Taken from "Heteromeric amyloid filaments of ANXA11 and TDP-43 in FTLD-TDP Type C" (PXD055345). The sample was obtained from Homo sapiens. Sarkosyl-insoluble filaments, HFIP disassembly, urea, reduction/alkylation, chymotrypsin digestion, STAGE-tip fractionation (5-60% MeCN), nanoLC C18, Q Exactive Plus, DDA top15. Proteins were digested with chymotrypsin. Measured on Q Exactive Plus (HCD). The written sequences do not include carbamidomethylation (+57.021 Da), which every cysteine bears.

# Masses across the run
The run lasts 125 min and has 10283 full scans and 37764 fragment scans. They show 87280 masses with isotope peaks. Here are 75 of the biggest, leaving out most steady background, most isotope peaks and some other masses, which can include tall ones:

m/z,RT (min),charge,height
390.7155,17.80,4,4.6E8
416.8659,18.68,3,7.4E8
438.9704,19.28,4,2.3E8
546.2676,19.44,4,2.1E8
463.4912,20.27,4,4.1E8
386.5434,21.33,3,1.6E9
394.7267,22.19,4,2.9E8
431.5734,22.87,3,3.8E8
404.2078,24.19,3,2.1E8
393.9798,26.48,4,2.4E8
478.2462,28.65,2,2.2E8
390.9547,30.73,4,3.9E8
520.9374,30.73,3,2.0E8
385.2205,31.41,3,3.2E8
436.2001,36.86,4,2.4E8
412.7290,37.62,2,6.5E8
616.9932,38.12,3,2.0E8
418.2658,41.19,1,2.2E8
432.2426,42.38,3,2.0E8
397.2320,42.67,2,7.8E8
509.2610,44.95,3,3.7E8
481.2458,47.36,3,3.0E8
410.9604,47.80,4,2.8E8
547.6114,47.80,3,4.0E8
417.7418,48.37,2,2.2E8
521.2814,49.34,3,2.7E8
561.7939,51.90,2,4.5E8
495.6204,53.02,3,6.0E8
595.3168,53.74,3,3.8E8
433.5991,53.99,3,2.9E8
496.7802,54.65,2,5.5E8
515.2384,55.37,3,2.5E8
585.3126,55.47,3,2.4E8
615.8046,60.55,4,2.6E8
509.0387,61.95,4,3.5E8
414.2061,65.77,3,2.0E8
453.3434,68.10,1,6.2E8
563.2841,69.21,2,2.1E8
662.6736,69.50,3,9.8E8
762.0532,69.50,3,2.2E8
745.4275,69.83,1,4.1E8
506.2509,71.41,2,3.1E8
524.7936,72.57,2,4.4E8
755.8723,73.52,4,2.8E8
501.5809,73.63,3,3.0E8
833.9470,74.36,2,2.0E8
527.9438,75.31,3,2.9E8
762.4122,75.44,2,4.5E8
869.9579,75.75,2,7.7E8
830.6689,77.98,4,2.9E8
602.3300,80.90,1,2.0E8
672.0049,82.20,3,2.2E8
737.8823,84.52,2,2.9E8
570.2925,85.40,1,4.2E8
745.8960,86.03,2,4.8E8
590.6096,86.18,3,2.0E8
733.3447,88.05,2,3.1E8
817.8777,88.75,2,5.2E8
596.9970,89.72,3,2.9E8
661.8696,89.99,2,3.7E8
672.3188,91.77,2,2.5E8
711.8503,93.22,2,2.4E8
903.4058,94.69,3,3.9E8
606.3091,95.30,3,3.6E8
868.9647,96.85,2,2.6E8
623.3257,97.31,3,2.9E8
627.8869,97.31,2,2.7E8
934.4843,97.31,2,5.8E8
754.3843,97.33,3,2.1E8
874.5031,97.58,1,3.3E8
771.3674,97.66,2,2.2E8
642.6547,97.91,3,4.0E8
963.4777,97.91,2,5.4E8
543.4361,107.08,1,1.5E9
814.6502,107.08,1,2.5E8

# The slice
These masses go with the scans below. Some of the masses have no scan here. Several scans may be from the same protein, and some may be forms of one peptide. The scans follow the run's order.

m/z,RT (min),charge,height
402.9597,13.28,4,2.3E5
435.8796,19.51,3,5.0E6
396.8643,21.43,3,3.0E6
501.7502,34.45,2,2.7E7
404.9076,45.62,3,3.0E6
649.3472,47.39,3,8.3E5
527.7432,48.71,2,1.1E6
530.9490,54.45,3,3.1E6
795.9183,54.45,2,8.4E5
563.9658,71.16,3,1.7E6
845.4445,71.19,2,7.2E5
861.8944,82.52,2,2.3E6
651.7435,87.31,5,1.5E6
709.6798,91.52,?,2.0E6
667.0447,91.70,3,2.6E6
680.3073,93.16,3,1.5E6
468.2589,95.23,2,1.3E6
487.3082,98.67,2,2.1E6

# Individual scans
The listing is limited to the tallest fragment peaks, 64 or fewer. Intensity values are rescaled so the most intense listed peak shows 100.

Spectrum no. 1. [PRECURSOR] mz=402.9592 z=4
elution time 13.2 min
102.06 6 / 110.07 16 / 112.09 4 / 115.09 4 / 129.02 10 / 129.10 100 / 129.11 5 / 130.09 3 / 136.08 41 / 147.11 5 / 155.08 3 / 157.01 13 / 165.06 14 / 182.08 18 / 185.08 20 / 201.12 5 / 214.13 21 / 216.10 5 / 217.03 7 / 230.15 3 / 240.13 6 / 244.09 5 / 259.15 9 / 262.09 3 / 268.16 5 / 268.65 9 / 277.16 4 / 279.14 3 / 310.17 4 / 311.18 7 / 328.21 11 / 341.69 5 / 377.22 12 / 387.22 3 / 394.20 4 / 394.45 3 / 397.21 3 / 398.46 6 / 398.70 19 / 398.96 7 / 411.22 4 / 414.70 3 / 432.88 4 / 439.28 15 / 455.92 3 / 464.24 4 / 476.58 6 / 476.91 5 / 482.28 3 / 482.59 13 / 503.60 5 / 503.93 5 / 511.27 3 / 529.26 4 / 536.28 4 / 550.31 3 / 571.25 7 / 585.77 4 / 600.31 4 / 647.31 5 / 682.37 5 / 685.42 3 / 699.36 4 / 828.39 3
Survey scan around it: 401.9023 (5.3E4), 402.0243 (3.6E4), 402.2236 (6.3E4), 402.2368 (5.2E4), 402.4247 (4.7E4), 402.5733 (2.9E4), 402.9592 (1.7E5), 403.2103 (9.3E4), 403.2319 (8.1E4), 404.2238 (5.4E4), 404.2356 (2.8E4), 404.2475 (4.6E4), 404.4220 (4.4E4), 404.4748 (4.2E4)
Peak annotations: 102.06 (immonium E), 112.09 (immonium R-NH3), 129.11 (a1), 136.08 (immonium Y), 182.08 (y1), 214.13 (b2), 268.16 (b5-H2O++), 268.65 (b5-NH3++), 277.16 (b5++), 310.17 (y2), 311.18 (b3), 341.69 (b6++), 394.20 (y3-NH3), 398.46 (prec-H2O++++), 398.70 (prec-NH3++++), 398.96 (prec-NH3++++ isotope), 411.22 (y3), 414.70 (y6++), 439.28 (b4), 464.24 (y7++), 476.58 (b12+++), 511.27 (b9-NH3++), 571.25 (y4), 585.77 (y9++), 682.37 (b6), 828.39 (y6)
Candidate sequences:
- RGPKNEVEKCTKY | 99%

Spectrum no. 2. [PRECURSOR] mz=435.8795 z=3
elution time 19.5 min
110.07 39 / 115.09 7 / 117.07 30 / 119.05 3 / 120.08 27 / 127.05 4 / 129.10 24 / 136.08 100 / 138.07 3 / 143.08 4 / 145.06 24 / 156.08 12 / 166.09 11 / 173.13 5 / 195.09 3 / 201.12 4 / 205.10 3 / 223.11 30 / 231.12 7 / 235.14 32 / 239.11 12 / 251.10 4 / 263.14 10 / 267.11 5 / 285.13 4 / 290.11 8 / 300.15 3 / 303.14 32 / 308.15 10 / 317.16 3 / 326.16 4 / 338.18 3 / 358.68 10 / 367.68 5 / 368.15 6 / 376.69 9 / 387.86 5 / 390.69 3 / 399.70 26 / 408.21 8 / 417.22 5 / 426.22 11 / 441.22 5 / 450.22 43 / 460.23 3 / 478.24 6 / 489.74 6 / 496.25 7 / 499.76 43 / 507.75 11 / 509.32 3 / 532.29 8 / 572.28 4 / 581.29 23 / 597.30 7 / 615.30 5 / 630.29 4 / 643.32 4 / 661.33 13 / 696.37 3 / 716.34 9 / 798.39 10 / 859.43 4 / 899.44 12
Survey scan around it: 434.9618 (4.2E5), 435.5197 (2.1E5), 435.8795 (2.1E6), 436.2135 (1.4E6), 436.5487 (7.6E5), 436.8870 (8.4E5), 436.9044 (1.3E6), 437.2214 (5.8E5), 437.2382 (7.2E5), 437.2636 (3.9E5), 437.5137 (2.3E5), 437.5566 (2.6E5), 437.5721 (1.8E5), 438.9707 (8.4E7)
Peak annotations: 110.07 (immonium H), 117.07 (a2), 120.08 (immonium F), 127.05 (b2-H2O), 136.08 (immonium Y), 145.06 (b2), 166.09 (y1), 173.13 (VT-CO internal), 201.12 (VT internal), 223.11 (SY-CO internal), 235.14 (YV-CO internal), 239.11 (TH internal), 251.10 (SY internal), 263.14 (YV internal), 267.11 (HE internal), 285.13 (y2-H2O), 290.11 (b3-H2O), 303.14 (y2), 338.18 (VTH internal), 387.86 (y9+++), 390.69 (y6-H2O++), 399.70 (y6++), 441.22 (y7-H2O++), 450.22 (y7++), 496.25 (HETK internal), 499.76 (y8++), 532.29 (y4), 572.28 (y9-H2O++), 581.29 (y9++), 643.32 (y5-H2O), 661.33 (y5), 798.39 (y6), 899.44 (y7)
Candidate sequences:
- GSYVTHETKHF | 99%

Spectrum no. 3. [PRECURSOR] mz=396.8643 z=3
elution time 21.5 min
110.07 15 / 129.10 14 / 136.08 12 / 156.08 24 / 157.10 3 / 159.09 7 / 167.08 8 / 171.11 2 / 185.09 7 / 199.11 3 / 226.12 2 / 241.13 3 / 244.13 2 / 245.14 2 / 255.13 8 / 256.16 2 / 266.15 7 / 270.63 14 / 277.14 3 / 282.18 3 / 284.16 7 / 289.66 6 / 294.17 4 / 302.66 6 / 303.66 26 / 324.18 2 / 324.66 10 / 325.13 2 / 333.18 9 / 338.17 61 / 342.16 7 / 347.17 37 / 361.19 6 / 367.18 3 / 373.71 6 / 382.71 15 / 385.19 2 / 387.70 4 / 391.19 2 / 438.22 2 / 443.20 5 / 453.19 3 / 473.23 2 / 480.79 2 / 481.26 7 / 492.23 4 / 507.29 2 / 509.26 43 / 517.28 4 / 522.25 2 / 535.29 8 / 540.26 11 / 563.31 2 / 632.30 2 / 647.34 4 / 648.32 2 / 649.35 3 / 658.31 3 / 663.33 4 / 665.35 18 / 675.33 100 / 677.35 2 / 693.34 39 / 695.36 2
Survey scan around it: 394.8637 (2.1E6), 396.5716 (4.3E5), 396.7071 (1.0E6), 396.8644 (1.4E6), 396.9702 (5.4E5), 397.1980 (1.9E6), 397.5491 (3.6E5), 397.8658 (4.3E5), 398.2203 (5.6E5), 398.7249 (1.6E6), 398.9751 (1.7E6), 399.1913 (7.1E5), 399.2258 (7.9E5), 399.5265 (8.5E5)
Peak annotations: 110.07 (immonium H), 136.08 (immonium Y), 156.08 (y1), 159.09 (immonium W), 226.12 (b2-H2O), 244.13 (b2), 270.63 (y4++), 342.16 (y2), 391.19 (prec-NH3+++), 443.20 (y3), 473.23 (y7++), 507.29 (a4), 517.28 (b4-H2O), 522.25 (y4-H2O), 535.29 (b4), 540.26 (y4), 632.30 (b5-NH3)
Candidate sequences:
- DKKYNPTWH | 99%

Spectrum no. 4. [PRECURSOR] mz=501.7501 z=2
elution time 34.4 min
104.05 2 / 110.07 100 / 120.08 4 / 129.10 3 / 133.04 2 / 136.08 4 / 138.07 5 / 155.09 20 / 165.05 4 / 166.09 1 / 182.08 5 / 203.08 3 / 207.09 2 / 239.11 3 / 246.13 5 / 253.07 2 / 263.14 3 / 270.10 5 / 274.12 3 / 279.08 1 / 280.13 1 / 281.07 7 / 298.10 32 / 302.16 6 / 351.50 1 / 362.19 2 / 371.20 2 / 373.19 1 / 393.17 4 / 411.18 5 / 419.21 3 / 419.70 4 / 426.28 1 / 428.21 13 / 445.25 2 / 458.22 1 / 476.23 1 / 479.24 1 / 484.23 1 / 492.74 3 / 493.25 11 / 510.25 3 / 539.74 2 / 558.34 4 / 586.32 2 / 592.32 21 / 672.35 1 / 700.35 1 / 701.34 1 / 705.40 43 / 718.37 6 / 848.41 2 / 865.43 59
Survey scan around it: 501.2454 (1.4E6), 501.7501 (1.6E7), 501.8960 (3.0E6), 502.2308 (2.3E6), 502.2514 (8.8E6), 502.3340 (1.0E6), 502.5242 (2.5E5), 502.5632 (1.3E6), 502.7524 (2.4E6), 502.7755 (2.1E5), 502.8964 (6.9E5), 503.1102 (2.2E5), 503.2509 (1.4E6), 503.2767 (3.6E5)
Peak annotations: 110.07 (immonium H), 120.08 (immonium F), 133.04 (immonium C(cam)), 166.09 (y1), 246.13 (CI-CO internal), 270.10 (a2), 274.12 (CI internal), 280.13 (y2), 298.10 (b2), 362.19 (b6++), 373.19 (CIV internal), 393.17 (b3-H2O), 411.18 (b3), 419.21 (b7++), 426.28 (IVGR internal), 476.23 (y4-NH3), 492.74 (prec-H2O++), 493.25 (y4), 510.25 (b4), 592.32 (y5), 705.40 (y6), 848.41 (y7-NH3), 865.43 (y7)
Candidate sequences:
- HCIVGRNF | 99%

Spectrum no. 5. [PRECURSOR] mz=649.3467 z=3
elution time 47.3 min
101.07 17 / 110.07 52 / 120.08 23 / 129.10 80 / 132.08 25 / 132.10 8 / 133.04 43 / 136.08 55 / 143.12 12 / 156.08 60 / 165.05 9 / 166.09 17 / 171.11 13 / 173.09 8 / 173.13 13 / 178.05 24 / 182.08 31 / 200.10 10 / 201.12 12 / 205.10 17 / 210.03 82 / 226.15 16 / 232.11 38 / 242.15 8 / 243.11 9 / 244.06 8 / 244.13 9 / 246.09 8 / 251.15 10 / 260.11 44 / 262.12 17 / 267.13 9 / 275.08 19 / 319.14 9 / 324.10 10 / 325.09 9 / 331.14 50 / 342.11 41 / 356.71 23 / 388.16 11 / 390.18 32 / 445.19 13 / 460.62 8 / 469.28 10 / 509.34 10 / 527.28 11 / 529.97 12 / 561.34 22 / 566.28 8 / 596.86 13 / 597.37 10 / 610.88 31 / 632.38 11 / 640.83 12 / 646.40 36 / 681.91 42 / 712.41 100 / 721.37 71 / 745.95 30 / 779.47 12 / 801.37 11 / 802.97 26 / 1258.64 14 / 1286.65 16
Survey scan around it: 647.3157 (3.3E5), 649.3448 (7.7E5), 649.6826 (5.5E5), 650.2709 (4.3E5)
Peak annotations: 101.07 (immonium Q), 133.04 (immonium C(cam)), 136.08 (immonium Y), 182.08 (y1), 242.15 (AVA internal), 324.10 (y2-H2O), 342.11 (y2), 356.71 (b6++), 469.28 (b8++), 509.34 (PKIAV internal), 561.34 (b10++), 610.88 (b11++), 646.40 (b12++), 681.91 (b13++), 712.41 (b6), 745.95 (b14++), 802.97 (b15++)
Candidate sequences:
- ARQKLDPKIAVAAQNCY | 99%

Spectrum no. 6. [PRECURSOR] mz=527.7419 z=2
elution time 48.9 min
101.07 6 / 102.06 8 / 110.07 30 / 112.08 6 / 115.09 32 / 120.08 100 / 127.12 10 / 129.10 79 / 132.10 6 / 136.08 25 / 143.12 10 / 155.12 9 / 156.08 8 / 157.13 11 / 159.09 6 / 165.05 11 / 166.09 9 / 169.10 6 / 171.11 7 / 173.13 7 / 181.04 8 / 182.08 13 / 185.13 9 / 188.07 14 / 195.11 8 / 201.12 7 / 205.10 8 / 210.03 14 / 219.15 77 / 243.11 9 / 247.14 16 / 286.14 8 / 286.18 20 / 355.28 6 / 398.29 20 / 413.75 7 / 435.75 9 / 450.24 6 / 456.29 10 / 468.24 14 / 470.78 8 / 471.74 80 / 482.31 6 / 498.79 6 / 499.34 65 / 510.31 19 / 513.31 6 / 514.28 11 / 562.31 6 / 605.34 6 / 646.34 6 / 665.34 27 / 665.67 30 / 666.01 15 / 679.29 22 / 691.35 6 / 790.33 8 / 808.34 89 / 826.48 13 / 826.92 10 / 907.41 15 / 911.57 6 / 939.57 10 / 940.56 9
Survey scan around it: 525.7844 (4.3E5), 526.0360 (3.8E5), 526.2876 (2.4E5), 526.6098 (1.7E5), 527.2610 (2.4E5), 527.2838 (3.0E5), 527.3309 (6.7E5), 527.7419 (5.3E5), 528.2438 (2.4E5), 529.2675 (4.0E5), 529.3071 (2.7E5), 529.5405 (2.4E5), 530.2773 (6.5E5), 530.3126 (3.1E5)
Peak annotations: 102.06 (immonium E), 120.08 (immonium F), 159.09 (immonium W), 205.10 (y1), 219.15 (a2), 247.14 (b2), 679.29 (y5), 790.33 (y6-H2O), 808.34 (y6), 907.41 (y7)
Candidate sequences:
- FVEGRCTW | 90%

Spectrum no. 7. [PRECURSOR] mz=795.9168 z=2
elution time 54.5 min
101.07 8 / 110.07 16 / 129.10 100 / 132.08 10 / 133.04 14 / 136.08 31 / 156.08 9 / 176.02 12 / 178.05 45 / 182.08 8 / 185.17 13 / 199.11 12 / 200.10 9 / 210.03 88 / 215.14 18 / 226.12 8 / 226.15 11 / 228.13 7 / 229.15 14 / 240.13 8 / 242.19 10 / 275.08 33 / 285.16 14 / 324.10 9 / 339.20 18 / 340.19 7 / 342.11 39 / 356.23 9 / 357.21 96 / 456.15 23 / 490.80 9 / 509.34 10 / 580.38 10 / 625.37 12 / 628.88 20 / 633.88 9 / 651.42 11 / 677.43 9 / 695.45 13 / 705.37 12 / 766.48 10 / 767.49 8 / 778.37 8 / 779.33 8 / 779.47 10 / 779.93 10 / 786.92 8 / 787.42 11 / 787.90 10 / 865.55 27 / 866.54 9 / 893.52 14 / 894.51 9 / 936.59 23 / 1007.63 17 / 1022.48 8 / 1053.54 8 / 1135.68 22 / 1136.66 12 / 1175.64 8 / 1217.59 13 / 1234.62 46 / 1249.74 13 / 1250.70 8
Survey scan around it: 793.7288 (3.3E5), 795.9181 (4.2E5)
Against scan 5, this peptide measures about 355.20 Da lighter. The peaks in common include scan 5's y1 and y2. Moved by the same mass, divided by the ion's charge: scan 5's b6 to 357.21 (b3 here), b15++ to 625.37 (b12++ here).
Peak annotations: 101.07 (immonium Q), 133.04 (immonium C(cam)), 136.08 (immonium Y), 182.08 (y1), 200.10 (AQ internal), 226.15 (PK internal), 242.19 (b2), 275.08 (NC internal), 324.10 (y2-H2O), 339.20 (b3-H2O), 340.19 (b3-NH3), 342.11 (y2), 357.21 (b3), 456.15 (y3), 509.34 (PKIAV internal), 580.38 (PKIAVA internal), 625.37 (b12++), 677.43 (b6-H2O), 695.45 (b6), 705.37 (b13++), 766.48 (b7), 786.92 (prec-H2O++), 787.42 (prec-NH3++), 865.55 (b8), 936.59 (b9), 1007.63 (b10), 1135.68 (b11), 1217.59 (y11-NH3), 1234.62 (y11), 1249.74 (b12)
Candidate sequences:
- KLDPKIAVAAQNCY | 99%

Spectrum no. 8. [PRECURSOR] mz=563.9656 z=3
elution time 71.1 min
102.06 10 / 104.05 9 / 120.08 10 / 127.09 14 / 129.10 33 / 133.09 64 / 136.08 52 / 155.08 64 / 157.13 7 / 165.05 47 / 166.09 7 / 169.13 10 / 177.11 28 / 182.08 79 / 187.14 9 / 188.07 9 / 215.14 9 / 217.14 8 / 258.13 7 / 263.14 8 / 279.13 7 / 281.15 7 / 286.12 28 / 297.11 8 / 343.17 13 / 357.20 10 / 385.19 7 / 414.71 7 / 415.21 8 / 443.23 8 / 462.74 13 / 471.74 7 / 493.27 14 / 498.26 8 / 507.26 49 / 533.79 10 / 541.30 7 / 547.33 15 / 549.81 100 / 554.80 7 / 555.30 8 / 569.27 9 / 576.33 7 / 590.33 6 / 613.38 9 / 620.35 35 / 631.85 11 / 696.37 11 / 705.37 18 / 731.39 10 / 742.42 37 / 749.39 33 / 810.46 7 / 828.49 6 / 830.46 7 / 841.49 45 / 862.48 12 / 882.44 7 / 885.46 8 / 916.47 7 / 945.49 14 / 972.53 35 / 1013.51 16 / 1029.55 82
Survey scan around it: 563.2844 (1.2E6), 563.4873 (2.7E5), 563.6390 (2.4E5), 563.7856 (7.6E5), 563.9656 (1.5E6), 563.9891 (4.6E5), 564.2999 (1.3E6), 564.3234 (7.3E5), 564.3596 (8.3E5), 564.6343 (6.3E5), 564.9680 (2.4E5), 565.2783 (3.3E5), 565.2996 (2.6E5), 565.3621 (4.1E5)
Peak annotations: 102.06 (immonium E), 136.08 (immonium Y), 182.08 (y1), 263.14 (y2-H2O), 281.15 (y2), 343.17 (b3), 533.79 (b10++), 569.27 (b5), 590.33 (b11++), 631.85 (b12-H2O++), 696.37 (b13-H2O++), 705.37 (b13++)
Candidate sequences:
- RGEPEKLGQALTEVY | 99%

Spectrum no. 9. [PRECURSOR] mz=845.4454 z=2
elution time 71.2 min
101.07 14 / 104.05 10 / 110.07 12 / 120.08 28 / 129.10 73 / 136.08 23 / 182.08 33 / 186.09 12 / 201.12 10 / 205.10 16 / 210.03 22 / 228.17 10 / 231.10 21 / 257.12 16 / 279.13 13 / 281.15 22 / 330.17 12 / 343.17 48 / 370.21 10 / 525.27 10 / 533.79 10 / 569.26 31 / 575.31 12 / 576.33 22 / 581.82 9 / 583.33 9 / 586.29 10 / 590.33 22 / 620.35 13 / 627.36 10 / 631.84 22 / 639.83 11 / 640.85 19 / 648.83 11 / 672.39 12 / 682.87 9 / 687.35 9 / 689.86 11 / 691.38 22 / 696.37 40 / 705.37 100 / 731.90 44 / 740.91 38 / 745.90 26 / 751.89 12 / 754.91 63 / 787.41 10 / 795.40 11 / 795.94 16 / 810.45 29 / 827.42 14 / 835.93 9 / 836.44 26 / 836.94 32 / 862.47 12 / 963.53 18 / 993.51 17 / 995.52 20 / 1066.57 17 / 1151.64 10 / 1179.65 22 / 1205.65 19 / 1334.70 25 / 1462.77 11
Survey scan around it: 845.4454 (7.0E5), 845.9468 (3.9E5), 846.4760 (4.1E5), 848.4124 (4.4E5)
The same neutral mass as scan 8, at another charge and at about the same time. Shared peaks include that scan's b3, b5, b10++, b11++, b13++, y1 and y2.
Peak annotations: 101.07 (immonium Q), 136.08 (immonium Y), 182.08 (y1), 186.09 (GQ internal), 231.10 (TE internal), 257.12 (GQA internal), 281.15 (y2), 330.17 (TEV internal), 343.17 (b3), 370.21 (LGQA internal), 525.27 (b10-NH3++), 533.79 (b10++), 569.26 (b5), 581.82 (b11-NH3++), 590.33 (b11++), 631.84 (b12-H2O++), 640.85 (b12++), 696.37 (b13-H2O++), 705.37 (b13++), 745.90 (b14-H2O++), 754.91 (b14++), 810.45 (b7), 836.44 (prec-H2O++), 836.94 (prec-NH3++), 993.51 (y9), 995.52 (b9), 1066.57 (b10), 1179.65 (b11)
Candidate sequences:
- RGEPEKLGQALTEVY | 99%

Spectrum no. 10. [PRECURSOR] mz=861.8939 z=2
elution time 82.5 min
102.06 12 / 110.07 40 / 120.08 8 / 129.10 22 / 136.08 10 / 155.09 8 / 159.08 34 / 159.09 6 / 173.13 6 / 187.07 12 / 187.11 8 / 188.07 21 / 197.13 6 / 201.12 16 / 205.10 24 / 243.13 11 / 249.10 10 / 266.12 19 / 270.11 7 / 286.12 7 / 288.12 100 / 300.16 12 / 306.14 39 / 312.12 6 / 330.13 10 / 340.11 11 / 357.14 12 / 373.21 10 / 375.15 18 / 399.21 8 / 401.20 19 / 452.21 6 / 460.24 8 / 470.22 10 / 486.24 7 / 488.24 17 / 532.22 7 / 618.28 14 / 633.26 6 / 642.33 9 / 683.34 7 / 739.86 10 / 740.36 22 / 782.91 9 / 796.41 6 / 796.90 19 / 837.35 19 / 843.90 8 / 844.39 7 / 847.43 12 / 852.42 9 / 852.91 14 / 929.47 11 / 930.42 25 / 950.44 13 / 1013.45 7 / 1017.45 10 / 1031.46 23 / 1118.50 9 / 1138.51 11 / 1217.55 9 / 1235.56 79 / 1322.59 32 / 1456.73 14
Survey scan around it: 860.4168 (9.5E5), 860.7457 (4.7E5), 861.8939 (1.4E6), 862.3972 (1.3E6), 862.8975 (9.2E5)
Peak annotations: 102.06 (immonium E), 159.08 (b2), 159.09 (immonium W), 173.13 (IS-CO internal), 187.07 (GE internal), 201.12 (IS internal), 205.10 (y1), 243.13 (EI internal), 270.11 (b3-H2O), 286.12 (PGM internal), 288.12 (b3), 300.16 (GEI internal), 306.14 (y2), 373.21 (a4), 399.21 (PGMI internal), 401.20 (b4), 460.24 (a5), 470.22 (b5-H2O), 488.24 (b5), 618.28 (y11++), 642.33 (PGMIKD internal), 837.35 (y7), 950.44 (y8), 1138.51 (y10), 1217.55 (y11-H2O), 1235.56 (y11), 1322.59 (y12)
Candidate sequences:
- TGEISPGMIKDCGATW | 99%

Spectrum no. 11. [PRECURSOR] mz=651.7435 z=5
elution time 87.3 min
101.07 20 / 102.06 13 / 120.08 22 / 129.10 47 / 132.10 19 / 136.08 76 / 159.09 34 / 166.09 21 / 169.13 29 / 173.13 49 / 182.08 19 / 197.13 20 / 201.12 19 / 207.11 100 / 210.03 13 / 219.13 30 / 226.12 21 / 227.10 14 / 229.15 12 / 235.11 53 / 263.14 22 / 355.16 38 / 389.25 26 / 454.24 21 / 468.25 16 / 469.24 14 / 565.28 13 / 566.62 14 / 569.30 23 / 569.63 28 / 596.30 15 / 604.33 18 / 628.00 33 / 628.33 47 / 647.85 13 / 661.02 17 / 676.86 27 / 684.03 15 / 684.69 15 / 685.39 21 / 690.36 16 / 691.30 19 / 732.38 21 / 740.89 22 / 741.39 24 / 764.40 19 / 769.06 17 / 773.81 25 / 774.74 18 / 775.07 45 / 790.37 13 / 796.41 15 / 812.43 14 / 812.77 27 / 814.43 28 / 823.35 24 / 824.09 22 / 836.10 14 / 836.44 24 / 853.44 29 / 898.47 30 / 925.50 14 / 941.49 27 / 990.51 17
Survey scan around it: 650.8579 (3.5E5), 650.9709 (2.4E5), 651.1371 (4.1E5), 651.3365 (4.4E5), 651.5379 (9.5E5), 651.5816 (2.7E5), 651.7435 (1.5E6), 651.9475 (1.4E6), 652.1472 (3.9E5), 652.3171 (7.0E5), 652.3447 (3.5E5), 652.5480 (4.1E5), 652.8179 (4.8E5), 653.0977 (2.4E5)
Peak annotations: 101.07 (immonium Q), 102.06 (immonium E), 136.08 (immonium Y), 159.09 (immonium W), 207.11 (a2), 235.11 (b2), 454.24 (y7-H2O++), 569.30 (y14+++), 569.63 (y14+++ isotope), 628.33 (b12-H2O++), 676.86 (y11++), 732.38 (y12-NH3++), 740.89 (y12++), 741.39 (y12++ isotope), 774.74 (y21+++), 775.07 (y21+++ isotope), 796.41 (y13-NH3++), 812.43 (y22+++), 812.77 (y22+++ isotope), 836.10 (y23+++), 836.44 (y23+++ isotope), 853.44 (y14++), 925.50 (y7)
Candidate sequences:
- AYEPVWAIGTGKTATPQQAQEVHEKLRGW via the M+3 peak | 90%

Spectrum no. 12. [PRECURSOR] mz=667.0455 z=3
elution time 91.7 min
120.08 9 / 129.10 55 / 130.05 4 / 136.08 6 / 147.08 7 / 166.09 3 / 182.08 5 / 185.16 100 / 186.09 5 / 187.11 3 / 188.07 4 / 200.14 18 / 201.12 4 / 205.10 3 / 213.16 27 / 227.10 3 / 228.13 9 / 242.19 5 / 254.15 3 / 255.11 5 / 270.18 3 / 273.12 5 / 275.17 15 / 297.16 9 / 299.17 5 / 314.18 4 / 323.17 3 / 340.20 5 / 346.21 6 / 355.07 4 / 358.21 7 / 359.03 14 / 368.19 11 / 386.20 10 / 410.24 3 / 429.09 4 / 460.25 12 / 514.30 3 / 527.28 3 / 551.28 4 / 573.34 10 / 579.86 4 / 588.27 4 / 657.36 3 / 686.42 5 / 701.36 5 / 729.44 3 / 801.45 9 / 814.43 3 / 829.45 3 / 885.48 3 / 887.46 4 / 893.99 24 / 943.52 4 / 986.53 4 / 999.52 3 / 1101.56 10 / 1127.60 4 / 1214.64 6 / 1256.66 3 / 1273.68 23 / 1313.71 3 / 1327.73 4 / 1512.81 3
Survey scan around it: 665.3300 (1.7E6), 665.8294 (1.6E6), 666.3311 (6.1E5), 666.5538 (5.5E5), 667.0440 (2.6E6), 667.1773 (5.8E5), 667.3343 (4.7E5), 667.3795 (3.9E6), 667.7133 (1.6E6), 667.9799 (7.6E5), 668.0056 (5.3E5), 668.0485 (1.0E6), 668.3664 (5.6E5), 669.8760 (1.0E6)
Peak annotations: 120.08 (immonium F), 130.05 (y1-NH3), 147.08 (y1), 185.16 (a2), 186.09 (NA internal), 200.14 (AK internal), 201.12 (SL internal), 213.16 (b2), 227.10 (PE internal), 228.13 (IN internal), 242.19 (a3), 270.18 (b3), 273.12 (GGAS internal), 275.17 (y2), 299.17 (INA internal), 314.18 (NAK internal), 346.21 (y3), 460.25 (y4), 573.34 (y5), 588.27 (PEFVD internal), 657.36 (b13++), 686.42 (y6), 801.45 (y7), 885.48 (y17-NH3++), 893.99 (y17++), 943.52 (y18++), 1256.66 (y11-NH3), 1273.68 (y11), 1313.71 (b13)
Candidate sequences:
- LVGGASLKPEFVDIINAKQ | 99%

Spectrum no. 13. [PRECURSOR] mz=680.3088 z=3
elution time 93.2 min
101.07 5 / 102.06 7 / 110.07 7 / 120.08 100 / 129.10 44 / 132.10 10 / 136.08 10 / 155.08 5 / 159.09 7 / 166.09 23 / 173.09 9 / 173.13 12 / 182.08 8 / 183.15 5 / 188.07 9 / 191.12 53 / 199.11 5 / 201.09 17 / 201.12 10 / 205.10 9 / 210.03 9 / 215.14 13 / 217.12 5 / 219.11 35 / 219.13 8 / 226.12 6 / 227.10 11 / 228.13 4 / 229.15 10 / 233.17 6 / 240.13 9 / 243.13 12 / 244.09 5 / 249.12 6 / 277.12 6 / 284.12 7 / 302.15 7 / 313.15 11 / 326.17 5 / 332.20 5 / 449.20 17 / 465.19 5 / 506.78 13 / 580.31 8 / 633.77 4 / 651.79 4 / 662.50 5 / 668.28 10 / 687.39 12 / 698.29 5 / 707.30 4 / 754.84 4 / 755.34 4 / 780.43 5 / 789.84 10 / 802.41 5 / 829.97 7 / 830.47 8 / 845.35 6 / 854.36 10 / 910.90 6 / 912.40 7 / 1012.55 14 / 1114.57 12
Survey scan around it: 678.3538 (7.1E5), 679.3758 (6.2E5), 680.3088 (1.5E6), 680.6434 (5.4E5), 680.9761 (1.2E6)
Peak annotations: 102.06 (immonium E), 120.08 (immonium F), 166.09 (y1), 191.12 (a2), 219.11 (b2), 313.15 (y2), 332.20 (b3), 651.79 (y10++), 707.30 (y11-H2O++), 789.84 (y12++), 845.35 (y13-H2O++), 854.36 (y13++), 910.90 (y14++)
Candidate sequences:
- AFIEFEKEEDCEKAFF | 90%

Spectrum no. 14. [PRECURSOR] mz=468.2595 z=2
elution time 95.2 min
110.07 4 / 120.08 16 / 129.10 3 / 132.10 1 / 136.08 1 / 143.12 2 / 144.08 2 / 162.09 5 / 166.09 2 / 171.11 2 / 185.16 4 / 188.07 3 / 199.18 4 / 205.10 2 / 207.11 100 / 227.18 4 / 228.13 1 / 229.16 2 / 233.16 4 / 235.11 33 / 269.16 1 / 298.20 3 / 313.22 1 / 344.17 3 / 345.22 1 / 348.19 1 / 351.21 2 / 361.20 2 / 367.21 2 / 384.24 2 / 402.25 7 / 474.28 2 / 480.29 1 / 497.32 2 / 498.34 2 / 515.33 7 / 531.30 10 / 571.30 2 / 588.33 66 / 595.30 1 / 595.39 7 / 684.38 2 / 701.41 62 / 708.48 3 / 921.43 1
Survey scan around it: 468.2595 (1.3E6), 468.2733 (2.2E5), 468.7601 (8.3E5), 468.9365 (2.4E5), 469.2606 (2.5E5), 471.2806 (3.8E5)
Peak annotations: 120.08 (immonium F), 143.12 (LG-CO internal), 171.11 (LG internal), 205.10 (y1), 207.11 (a2), 228.13 (LGG internal), 235.11 (b2), 344.17 (y2-NH3), 348.19 (b3), 351.21 (y6++), 361.20 (y2), 384.24 (GGIR internal), 474.28 (y3), 531.30 (y4), 571.30 (y5-NH3), 588.33 (y5), 684.38 (y6-NH3), 701.41 (y6)
Candidate sequences:
- SFLGGIRW | 50%
- SFIGGIRW | 50%

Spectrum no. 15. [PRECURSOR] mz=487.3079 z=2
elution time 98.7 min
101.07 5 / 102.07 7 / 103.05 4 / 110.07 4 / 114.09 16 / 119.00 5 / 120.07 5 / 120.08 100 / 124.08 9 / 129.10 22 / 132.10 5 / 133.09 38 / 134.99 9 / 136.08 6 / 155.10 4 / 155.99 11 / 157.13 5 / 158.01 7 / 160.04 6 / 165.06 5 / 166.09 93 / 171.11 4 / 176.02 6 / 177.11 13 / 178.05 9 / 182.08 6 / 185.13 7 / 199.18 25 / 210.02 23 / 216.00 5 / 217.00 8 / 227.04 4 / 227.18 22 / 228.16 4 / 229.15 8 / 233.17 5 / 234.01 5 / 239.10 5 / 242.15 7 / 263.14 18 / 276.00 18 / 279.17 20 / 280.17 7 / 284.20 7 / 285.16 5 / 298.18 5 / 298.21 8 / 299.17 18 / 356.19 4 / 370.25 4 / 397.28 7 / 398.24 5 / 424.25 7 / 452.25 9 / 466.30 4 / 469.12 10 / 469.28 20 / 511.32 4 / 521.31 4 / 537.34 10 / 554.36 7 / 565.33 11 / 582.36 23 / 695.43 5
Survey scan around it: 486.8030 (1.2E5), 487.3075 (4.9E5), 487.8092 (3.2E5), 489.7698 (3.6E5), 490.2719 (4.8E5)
Peak annotations: 101.07 (immonium Q), 120.08 (immonium F), 166.09 (y1), 171.11 (b2), 279.17 (y2), 284.20 (VAI internal), 285.16 (GQV internal), 298.21 (AIL internal), 299.17 (b3), 356.19 (GQVA internal), 370.25 (a4), 397.28 (VAIL internal), 398.24 (b4), 452.25 (b5-NH3), 469.28 (b5), 565.33 (b6-NH3), 582.36 (b6)
Candidate sequences:
- LGQVAILLF | 95%

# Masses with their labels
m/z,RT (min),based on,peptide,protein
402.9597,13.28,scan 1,RGPKNEVEKCTKY,HDLBP
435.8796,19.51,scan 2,GSYVTHETKHF,DYNLL1 (or a close relative)
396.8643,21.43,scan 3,DKKYNPTWH,DYNLL1 (or a close relative)
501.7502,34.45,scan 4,HCIVGRNF,DYNLL1 (or a close relative)
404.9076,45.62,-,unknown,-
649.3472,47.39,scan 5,ARQKLDPKIAVAAQNCY,TPI1
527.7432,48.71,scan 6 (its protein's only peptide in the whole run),FVEGRCTW,ZC3H4 (rests on one peptide)
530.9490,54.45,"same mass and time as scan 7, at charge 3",KLDPKIAVAAQNCY,TPI1
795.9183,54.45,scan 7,KLDPKIAVAAQNCY,TPI1
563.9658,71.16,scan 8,RGEPEKLGQALTEVY,HDLBP
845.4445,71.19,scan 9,RGEPEKLGQALTEVY,HDLBP
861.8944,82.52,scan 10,TGEISPGMIKDCGATW,TPI1
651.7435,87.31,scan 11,AYEPVWAIGTGKTATPQQAQEVHEKLRGW via the M+3 peak,TPI1
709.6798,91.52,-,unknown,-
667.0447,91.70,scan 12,LVGGASLKPEFVDIINAKQ,TPI1
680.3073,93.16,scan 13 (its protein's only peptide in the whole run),AFIEFEKEEDCEKAFF,PPIL4 (rests on one peptide)
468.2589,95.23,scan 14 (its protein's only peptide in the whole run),SFLGGIRW (I or L uncertain),TMEM69 (or a close relative) (rests on one peptide)
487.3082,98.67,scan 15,LGQVAILLF,DYNLL1 (or a close relative)

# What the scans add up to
- Scans 1, 8 and 9: 2 peptides of Vigilin (HDLBP, Q00341). These scans cover residues 344-358 and 557-569 of its 1268 residues.
- Scans 2, 3, 4 and 15: 4 peptides of Dynein light chain 1, cytoplasmic (DYNLL1, P63167). These scans cover residues 47-73 and 78-86 of its 89 residues. Each could also come from a close relative.
- Scans 5, 7, 10, 11 and 12: 5 peptides of Triosephosphate isomerase (TPI1, P60174). These scans cover residues 52-68, 76-91, 164-192 and 231-249 of its 249 residues.